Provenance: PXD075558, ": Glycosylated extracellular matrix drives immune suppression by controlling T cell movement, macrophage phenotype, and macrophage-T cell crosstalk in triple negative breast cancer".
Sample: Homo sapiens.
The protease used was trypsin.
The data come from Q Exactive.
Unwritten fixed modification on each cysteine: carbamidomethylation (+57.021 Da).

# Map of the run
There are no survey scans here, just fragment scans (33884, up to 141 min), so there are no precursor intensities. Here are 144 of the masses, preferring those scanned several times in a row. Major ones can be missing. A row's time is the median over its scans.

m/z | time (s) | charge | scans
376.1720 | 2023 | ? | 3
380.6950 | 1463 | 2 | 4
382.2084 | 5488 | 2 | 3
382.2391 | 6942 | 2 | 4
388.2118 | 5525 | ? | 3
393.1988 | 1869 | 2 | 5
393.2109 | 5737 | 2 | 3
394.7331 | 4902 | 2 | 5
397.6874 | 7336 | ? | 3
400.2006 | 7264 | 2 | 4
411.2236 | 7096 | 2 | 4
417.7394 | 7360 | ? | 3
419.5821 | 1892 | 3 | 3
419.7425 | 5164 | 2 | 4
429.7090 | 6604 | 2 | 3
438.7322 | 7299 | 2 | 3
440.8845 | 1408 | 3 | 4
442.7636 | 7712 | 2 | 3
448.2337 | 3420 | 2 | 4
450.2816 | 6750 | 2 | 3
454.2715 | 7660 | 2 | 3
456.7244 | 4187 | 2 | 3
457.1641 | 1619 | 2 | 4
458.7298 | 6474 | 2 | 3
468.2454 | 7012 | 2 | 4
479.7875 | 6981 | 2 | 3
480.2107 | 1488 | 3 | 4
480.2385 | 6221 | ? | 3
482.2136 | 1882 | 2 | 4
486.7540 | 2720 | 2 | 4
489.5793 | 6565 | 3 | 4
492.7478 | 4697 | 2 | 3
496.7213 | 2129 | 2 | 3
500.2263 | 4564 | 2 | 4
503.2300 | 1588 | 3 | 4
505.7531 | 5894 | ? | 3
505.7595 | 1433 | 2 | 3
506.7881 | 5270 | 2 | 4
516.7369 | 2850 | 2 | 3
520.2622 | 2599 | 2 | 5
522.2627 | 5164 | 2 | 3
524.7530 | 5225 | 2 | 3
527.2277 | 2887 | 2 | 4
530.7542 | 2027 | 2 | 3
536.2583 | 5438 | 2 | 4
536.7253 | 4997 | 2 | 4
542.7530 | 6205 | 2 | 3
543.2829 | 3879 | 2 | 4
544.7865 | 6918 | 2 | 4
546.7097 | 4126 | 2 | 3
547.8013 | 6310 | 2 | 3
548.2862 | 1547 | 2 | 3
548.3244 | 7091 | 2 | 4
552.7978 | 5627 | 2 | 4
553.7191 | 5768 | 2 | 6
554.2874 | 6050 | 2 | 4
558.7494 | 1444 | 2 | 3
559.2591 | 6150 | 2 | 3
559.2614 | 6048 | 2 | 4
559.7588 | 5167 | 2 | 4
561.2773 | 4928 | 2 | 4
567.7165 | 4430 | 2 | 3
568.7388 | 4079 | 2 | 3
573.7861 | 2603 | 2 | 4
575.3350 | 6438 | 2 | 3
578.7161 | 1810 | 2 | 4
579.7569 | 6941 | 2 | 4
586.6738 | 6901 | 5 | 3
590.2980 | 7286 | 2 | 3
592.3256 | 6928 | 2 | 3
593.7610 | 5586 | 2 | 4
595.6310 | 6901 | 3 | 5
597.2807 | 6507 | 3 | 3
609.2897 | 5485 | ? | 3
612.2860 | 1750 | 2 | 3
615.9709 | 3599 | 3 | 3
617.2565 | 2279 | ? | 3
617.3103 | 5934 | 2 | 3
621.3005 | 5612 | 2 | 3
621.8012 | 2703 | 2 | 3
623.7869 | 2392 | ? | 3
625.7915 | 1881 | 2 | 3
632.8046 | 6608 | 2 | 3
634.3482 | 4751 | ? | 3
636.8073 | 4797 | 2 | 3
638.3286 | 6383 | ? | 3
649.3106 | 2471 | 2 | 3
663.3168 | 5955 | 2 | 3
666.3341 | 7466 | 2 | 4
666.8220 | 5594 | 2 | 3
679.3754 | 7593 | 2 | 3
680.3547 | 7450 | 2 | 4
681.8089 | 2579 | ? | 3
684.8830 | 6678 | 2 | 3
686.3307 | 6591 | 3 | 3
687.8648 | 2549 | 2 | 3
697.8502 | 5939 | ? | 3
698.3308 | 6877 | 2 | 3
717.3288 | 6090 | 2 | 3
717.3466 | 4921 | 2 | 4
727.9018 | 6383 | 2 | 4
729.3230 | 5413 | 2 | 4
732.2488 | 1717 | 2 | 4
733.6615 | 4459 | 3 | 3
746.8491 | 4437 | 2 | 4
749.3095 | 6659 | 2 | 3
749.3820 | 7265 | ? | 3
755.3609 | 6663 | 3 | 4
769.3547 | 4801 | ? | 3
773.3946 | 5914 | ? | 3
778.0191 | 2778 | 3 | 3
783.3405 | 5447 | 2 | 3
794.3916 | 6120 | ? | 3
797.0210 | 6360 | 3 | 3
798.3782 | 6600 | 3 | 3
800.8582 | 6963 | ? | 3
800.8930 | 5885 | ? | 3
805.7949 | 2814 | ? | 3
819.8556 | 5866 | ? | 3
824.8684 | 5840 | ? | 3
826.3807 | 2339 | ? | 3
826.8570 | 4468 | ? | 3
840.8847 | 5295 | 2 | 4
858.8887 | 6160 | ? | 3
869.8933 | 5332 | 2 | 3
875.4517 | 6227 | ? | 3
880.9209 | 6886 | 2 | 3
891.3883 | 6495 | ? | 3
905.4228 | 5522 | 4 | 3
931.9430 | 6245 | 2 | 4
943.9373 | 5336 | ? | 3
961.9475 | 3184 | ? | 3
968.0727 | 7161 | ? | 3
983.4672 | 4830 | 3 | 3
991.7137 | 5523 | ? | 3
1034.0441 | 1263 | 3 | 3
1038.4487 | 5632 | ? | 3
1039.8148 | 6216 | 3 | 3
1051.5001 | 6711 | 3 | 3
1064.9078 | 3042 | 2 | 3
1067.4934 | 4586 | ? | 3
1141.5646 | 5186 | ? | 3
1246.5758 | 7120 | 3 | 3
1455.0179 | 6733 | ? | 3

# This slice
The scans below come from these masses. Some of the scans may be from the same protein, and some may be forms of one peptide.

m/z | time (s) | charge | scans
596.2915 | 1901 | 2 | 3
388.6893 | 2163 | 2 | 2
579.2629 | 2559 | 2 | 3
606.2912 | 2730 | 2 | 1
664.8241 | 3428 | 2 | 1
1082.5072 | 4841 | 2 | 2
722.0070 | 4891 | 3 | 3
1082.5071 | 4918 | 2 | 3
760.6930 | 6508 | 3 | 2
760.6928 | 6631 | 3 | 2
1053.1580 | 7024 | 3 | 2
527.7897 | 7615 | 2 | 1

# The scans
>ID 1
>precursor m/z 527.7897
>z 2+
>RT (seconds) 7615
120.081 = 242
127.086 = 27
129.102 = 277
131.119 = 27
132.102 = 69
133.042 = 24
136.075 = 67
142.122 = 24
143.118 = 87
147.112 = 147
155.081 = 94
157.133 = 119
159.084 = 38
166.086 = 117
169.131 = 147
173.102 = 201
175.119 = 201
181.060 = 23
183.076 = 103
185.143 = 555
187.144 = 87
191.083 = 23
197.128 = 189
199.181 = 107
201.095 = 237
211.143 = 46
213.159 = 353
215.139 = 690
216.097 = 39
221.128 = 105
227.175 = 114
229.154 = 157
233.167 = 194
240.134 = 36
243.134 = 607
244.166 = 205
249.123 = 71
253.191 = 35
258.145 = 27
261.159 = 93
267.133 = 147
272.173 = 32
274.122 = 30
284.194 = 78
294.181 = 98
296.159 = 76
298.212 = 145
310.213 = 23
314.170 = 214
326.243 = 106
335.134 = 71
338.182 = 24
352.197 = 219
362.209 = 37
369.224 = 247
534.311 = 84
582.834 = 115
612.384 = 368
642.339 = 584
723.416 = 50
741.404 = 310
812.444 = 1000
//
Candidate sequences:
1. LEAVLCPPR | very high
Protein: Chloride intracellular channel protein 1 (CLIC1, O00299)
Explained peaks: imm. C(cam) = 133.042; y1 = 175.119; int VL = 213.159; a2 = 215.139; b2 = 243.134; y2 = 272.173; int LC = 274.122; int AVL = 284.194; b3-18 = 296.159; b3 = 314.170; y3-17 = 352.197; y3 = 369.224; y5 = 642.339; y6 = 741.404; y7 = 812.444

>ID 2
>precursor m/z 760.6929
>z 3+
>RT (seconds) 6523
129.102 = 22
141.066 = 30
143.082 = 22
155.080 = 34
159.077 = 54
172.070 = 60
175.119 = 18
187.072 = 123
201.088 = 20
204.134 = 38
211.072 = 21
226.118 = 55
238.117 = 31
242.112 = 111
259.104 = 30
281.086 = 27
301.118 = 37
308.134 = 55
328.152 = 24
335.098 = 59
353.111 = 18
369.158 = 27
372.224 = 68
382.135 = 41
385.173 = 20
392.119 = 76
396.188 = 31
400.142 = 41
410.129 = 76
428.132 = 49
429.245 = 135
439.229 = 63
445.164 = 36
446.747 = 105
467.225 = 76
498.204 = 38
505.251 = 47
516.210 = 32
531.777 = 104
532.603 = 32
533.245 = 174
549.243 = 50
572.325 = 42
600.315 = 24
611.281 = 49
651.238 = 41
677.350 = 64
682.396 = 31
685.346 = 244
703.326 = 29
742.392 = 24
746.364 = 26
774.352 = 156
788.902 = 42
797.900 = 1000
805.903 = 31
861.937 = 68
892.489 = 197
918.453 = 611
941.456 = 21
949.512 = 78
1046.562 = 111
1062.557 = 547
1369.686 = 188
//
Candidate sequences:
1. GENGSP(ox)GAPGAP(ox)GHP(ox)GPP(ox)GPVGPAGK | moderate
Protein: Collagen alpha-1(III) chain (COL3A1, P02461), if the peptide is right
Explained peaks: y1-18 = 129.102; int PG = 155.080; a2 = 159.077; int NG = 172.070; b2 = 187.072; int SP(ox) = 201.088; y2 = 204.134; int GAP = 226.118; int P(ox)GA = 242.112; int NGS = 259.104; b3 = 301.118; int P(ox)GH = 308.134; y4 = 372.224; int P(ox)GAPG = 396.188; y5 = 429.245; b5 = 445.164; y10^2+ = 446.747; int P(ox)GAPGA = 467.225; y12^2+ = 531.777; int PGAP(ox)GH = 533.245; y13^2+ = 600.315; y8 = 682.396; y15^2+ = 685.346; y18^2+ = 797.900; y20^2+ = 861.937; y10 = 892.489; y21^2+ = 918.453; y11 = 949.512; y12 = 1062.557; y15 = 1369.686

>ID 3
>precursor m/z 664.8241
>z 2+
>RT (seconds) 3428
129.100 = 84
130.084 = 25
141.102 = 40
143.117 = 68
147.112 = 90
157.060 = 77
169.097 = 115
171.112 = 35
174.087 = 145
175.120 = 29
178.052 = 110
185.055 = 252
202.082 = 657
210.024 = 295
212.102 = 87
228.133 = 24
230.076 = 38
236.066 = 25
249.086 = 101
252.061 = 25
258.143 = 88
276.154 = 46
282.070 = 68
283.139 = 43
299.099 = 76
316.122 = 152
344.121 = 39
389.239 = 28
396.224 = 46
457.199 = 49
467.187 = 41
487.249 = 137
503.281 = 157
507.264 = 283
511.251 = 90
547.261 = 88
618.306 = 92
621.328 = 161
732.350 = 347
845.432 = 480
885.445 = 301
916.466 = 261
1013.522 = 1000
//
Candidate sequences:
1. NSNPALNDNLEK | very high
Protein: Chloride intracellular channel protein 1 (CLIC1, O00299)
Explained peaks: y1-18 = 129.100; y1-17 = 130.084; int PA-28 = 141.102; y1 = 147.112; int PA = 169.097; a2 = 174.087; b2-17 = 185.055; b2 = 202.082; int NP = 212.102; int LN = 228.133; int ND = 230.076; y2-18 = 258.143; y2 = 276.154; int NPA = 283.139; b3-17 = 299.099; b3 = 316.122; int NDN = 344.121; y3 = 389.239; int NPAL = 396.224; int LNDN = 457.199; b5-17 = 467.187; y4 = 503.281; y9^2+ = 507.264; int PALND = 511.251; y5 = 618.306; y6 = 732.350; y7 = 845.432; y8 = 916.466; y9 = 1013.522

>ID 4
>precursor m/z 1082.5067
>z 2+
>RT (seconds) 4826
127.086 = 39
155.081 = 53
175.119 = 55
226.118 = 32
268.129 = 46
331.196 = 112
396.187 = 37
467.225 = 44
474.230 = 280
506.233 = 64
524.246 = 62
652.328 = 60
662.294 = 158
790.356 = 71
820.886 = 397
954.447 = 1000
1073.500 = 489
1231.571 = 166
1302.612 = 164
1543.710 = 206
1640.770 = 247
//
Candidate sequences:
1. GAAGPP(ox)GPP(ox)GAAGTP(ox)GLQGMP(ox)GER | very low
Protein: Collagen alpha-1(III) chain (COL3A1, P02461), if the peptide is right
Explained peaks: int GP-28 = 127.086; int GP = 155.081; y1 = 175.119; int AGP = 226.118; int GPP(ox) = 268.129; b6 = 467.225; y4 = 474.230; b7-18 = 506.233; b7 = 524.246; y6 = 662.294; y7 = 790.356; y17^2+ = 820.886; y20^2+ = 954.447; y10 = 1073.500; y12 = 1231.571; y13 = 1302.612; y16 = 1543.710; y17 = 1640.770

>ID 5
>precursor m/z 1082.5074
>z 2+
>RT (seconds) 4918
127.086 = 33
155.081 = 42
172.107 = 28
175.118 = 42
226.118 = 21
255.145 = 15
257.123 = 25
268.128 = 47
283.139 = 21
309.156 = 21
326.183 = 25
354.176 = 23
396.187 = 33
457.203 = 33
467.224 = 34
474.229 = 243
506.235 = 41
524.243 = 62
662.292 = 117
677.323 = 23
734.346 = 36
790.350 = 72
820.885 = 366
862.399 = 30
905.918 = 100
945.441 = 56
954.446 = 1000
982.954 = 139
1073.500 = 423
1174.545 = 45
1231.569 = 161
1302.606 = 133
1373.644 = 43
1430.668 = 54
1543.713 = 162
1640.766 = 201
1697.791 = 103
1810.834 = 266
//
Candidate sequences:
1. GAAGPP(ox)GPP(ox)GAAGTP(ox)GLQGMP(ox)GER | moderate
Protein: Collagen alpha-1(III) chain (COL3A1, P02461), if the peptide is right
Explained peaks: int GP-28 = 127.086; int GP = 155.081; a3 = 172.107; y1 = 175.118; int AGP = 226.118; b4 = 257.123; int GPP(ox) = 268.128; a5 = 326.183; b5 = 354.176; y4-17 = 457.203; b6 = 467.224; y4 = 474.229; b7-18 = 506.235; b7 = 524.243; y6 = 662.292; b9 = 734.346; y7 = 790.350; y17^2+ = 820.885; b11 = 862.399; y19^2+ = 905.918; y20-18^2+ = 945.441; y20^2+ = 954.446; y21^2+ = 982.954; y10 = 1073.500; y11 = 1174.545; y12 = 1231.569; y13 = 1302.606; y14 = 1373.644; y15 = 1430.668; y16 = 1543.713; y17 = 1640.766; y18 = 1697.791; y19 = 1810.834

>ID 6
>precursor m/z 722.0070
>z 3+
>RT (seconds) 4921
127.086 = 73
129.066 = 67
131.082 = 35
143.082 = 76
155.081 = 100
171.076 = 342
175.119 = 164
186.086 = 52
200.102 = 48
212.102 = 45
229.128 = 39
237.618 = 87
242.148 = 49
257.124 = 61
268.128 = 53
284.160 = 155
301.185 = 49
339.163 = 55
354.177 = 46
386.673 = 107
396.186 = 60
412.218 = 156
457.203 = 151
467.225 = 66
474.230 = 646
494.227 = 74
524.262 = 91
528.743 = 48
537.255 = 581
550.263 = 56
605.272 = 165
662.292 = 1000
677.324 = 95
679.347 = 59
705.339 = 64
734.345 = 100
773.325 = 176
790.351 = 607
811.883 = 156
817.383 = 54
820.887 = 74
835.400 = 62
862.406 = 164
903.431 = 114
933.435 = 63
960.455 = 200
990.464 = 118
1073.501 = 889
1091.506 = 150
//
Candidate sequences:
1. GAAGPP(ox)GPP(ox)GAAGTP(ox)GLQGMP(ox)GER | moderate
Protein: Collagen alpha-1(III) chain (COL3A1, P02461), if the peptide is right
Explained peaks: int GP-28 = 127.086; b2 = 129.066; int AA = 143.082; int GP = 155.081; int P(ox)G = 171.076; y1 = 175.119; int QG = 186.086; b3 = 200.102; a4 = 229.128; y4^2+ = 237.618; int LQ = 242.148; b4 = 257.124; int GPP(ox) = 268.128; int P(ox)GL = 284.160; int AGPP(ox) = 339.163; b5 = 354.177; y7-18^2+ = 386.673; int P(ox)GLQ = 412.218; y4-17 = 457.203; b6 = 467.225; y4 = 474.230; y10-17^2+ = 528.743; y10^2+ = 537.255; y5 = 605.272; y6 = 662.292; b9 = 734.345; y7-17 = 773.325; y7 = 790.351; y17-18^2+ = 811.883; y17^2+ = 820.887; b11 = 862.406; y8 = 903.431; b12 = 933.435; y9 = 960.455; b13 = 990.464; y10 = 1073.501; b14 = 1091.506

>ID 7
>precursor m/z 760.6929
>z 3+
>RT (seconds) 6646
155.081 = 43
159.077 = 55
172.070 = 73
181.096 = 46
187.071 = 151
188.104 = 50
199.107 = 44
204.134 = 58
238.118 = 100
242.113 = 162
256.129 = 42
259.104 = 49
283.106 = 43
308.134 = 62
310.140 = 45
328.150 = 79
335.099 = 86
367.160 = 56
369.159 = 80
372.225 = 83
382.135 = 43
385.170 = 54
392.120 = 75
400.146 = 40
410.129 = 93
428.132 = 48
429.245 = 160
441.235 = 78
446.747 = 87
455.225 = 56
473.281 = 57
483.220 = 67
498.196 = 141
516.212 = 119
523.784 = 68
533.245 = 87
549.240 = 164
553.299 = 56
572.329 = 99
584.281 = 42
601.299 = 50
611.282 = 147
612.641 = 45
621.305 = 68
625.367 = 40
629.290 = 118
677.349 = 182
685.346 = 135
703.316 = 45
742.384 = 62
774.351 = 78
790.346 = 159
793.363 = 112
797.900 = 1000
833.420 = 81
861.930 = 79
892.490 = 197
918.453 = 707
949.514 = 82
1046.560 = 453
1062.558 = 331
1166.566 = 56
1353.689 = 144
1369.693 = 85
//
Candidate sequences:
1. GENGSP(ox)GAP(ox)GAP(ox)GHPGPP(ox)GPVGPAGK | moderate
Protein: Collagen alpha-1(III) chain (COL3A1, P02461), if the peptide is right
Explained peaks: int PG = 155.081; a2 = 159.077; int NG = 172.070; b2 = 187.071; y2 = 204.134; int P(ox)GA = 242.113; int NGS = 259.104; b3-18 = 283.106; int P(ox)GH = 308.134; y4 = 372.225; y5 = 429.245; y10^2+ = 446.747; int P(ox)GAP(ox)GA = 483.220; y12^2+ = 523.784; int P(ox)GAP(ox)GH = 549.240; y7 = 625.367; y15^2+ = 677.349; y18^2+ = 797.900; y19^2+ = 833.420; y20^2+ = 861.930; y10 = 892.490; y21^2+ = 918.453; y11 = 949.514; y12 = 1046.560; y15 = 1353.689

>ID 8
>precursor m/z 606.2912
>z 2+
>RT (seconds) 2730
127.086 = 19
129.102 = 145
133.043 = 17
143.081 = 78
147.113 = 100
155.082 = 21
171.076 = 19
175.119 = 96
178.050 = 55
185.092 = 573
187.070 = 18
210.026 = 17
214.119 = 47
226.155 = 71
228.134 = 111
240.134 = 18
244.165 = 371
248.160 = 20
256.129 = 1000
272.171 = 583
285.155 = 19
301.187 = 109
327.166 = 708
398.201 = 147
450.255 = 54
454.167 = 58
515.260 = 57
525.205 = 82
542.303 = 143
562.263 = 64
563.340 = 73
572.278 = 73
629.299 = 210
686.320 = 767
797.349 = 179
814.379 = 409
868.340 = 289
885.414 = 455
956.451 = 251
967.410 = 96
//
Candidate sequences:
1. (ac)-AAAAAQGGGGGEPR | very high
Protein: Mitogen-activated protein kinase 3 (MAPK3, P27361)
Explained peaks: int AA = 143.081; y1 = 175.119; b2 = 185.092; int GE = 187.070; int AAA = 214.119; a3 = 228.134; b3 = 256.129; y2 = 272.171; int AAAA = 285.155; b4 = 327.166; b5 = 398.201; y5 = 515.260; y6 = 572.278; y7 = 629.299; y8 = 686.320; y9-17 = 797.349; y9 = 814.379; y10 = 885.414; y11 = 956.451

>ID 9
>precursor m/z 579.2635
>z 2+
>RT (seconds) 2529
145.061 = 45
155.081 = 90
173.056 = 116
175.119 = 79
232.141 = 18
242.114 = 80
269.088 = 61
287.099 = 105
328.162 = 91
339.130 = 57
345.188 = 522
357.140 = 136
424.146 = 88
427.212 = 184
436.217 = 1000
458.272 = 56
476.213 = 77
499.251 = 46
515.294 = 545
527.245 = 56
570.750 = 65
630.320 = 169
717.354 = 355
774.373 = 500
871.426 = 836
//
Candidate sequences:
1. DGNPGSDGLP(ox)GR | high
Protein: Collagen alpha-1(III) chain (COL3A1, P02461)
Explained peaks: a2 = 145.061; int PG = 155.081; b2 = 173.056; y1 = 175.119; y2 = 232.141; int PGS = 242.114; b3-18 = 269.088; b3 = 287.099; y3-17 = 328.162; y3 = 345.188; int PGSD = 357.140; b5-17 = 424.146; y9-18^2+ = 427.212; y9^2+ = 436.217; y4 = 458.272; y5 = 515.294; int PGSDGL = 527.245; precursor-17^2+ = 570.750; y6 = 630.320; y7 = 717.354; y8 = 774.373; y9 = 871.426

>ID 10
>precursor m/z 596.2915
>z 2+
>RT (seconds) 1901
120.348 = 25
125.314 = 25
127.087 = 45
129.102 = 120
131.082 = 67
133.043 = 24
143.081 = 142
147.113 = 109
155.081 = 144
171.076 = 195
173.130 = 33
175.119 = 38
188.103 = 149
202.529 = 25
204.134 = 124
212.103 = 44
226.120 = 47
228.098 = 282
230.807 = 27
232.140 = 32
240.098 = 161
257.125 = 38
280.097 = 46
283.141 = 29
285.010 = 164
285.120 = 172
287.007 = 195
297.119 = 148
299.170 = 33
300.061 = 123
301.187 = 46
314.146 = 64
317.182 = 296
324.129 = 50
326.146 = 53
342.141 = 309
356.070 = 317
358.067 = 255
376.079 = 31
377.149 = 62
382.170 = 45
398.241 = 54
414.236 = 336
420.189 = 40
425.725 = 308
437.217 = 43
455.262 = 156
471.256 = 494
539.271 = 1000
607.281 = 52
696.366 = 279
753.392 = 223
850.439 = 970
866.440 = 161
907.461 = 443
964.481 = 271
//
Candidate sequences:
1. GGP(ox)GGPGPQGPP(ox)GK | moderate
Protein: Collagen alpha-1(III) chain (COL3A1, P02461), if the peptide is right
Explained peaks: int GP-28 = 127.087; y1-18 = 129.102; int GP(ox)-28 = 143.081; y1 = 147.113; int GP = 155.081; int GP(ox) = 171.076; y2 = 204.134; int GGP = 212.103; int PQ = 226.120; b3 = 228.098; a4 = 257.125; int GPQ = 283.141; b4 = 285.120; y3-18 = 299.170; a5 = 314.146; y3 = 317.182; b5-18 = 324.129; b5 = 342.141; int P(ox)GGPG = 382.170; y4 = 414.236; y9^2+ = 425.725; int PGPQG = 437.217; y5 = 471.256; y12^2+ = 539.271; y7 = 696.366; y8 = 753.392; y9 = 850.439; y10 = 907.461; y11 = 964.481

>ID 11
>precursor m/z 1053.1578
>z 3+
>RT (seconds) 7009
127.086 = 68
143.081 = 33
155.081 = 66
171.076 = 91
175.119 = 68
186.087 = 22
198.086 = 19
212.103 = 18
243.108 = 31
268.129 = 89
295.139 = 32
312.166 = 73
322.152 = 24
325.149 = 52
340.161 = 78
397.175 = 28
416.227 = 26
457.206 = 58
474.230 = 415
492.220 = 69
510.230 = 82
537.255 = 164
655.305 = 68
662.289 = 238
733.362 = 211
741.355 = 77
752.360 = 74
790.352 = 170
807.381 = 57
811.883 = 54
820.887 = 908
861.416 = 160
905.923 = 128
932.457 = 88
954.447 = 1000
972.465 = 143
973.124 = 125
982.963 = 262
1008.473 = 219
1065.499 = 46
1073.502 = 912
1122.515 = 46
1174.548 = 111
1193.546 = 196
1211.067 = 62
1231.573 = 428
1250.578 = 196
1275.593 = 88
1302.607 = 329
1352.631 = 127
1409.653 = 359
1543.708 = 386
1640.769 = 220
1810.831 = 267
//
Candidate sequences:
1. GGAGPP(ox)GP(ox)EGGKGAAGPP(ox)GPP(ox)GAAGTP(ox)GLQGMP(ox)GER | moderate
Protein: Collagen alpha-1(III) chain (COL3A1, P02461), if the peptide is right
Explained peaks: int GP-28 = 127.086; int AA = 143.081; int GP = 155.081; int P(ox)G = 171.076; y1 = 175.119; b3 = 186.087; b4 = 243.108; int GPP(ox) = 268.129; a5 = 312.166; b5-18 = 322.152; int GPP(ox)G = 325.149; b5 = 340.161; y4-17 = 457.206; y4 = 474.230; b7-18 = 492.220; b7 = 510.230; y10^2+ = 537.255; y6 = 662.289; y7 = 790.352; y17-18^2+ = 811.883; y17^2+ = 820.887; y19^2+ = 905.923; y20^2+ = 954.447; y21^2+ = 982.963; y10 = 1073.502; b14 = 1122.515; y11 = 1174.548; b15 = 1193.546; y12 = 1231.573; b16 = 1250.578; y13 = 1302.607; y31^2+ = 1409.653; y16 = 1543.708; y17 = 1640.769; y19 = 1810.831

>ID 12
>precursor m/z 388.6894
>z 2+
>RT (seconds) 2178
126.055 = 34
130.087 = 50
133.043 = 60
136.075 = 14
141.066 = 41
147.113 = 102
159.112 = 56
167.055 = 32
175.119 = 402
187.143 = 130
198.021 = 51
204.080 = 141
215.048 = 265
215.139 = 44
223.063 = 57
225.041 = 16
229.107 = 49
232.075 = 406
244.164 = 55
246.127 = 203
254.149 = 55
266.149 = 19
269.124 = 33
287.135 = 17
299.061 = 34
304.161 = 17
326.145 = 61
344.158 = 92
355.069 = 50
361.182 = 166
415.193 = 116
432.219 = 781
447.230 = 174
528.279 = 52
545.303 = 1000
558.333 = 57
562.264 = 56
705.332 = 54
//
Candidate sequences:
1. ACIAGER | very high
Protein: Neutrophil defensin 3 (DEFA3, P59666) (or a close relative)
Explained peaks: imm. C(cam) = 133.043; y1 = 175.119; a2 = 204.080; b2 = 232.075; y2-17 = 287.135; y2 = 304.161; y3-17 = 344.158; y3 = 361.182; y4-17 = 415.193; y4 = 432.219; y5-17 = 528.279; y5 = 545.303; y6 = 705.332

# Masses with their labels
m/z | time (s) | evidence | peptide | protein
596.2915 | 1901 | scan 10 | GGP(ox)GGPGPQGPP(ox)GK (uncertain) | COL3A1, if the peptide is right
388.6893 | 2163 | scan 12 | ACIAGER | DEFA3 (or a close relative)
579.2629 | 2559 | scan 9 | DGNPGSDGLP(ox)GR | COL3A1
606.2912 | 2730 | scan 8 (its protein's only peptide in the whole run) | (ac)-AAAAAQGGGGGEPR | MAPK3 (rests on one peptide)
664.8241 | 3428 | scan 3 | NSNPALNDNLEK | CLIC1
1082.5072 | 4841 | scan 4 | GAAGPP(ox)GPP(ox)GAAGTP(ox)GLQGMP(ox)GER (only a guess) | COL3A1, if the peptide is right
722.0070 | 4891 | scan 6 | GAAGPP(ox)GPP(ox)GAAGTP(ox)GLQGMP(ox)GER (uncertain) | COL3A1, if the peptide is right
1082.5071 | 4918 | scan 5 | GAAGPP(ox)GPP(ox)GAAGTP(ox)GLQGMP(ox)GER (uncertain) | COL3A1, if the peptide is right
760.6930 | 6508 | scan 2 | GENGSP(ox)GAPGAP(ox)GHP(ox)GPP(ox)GPVGPAGK (uncertain) | COL3A1, if the peptide is right
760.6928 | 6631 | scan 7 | GENGSP(ox)GAP(ox)GAP(ox)GHPGPP(ox)GPVGPAGK (uncertain) | COL3A1, if the peptide is right
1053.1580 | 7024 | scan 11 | GGAGPP(ox)GP(ox)EGGKGAAGPP(ox)GPP(ox)GAAGTP(ox)GLQGMP(ox)GER (uncertain) | COL3A1, if the peptide is right
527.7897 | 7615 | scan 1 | LEAVLCPPR | CLIC1

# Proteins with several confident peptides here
- Scans 1 and 3: 2 peptides of Chloride intracellular channel protein 1 (CLIC1, O00299). These scans cover residues 84-92 and 120-131 of its 241 residues.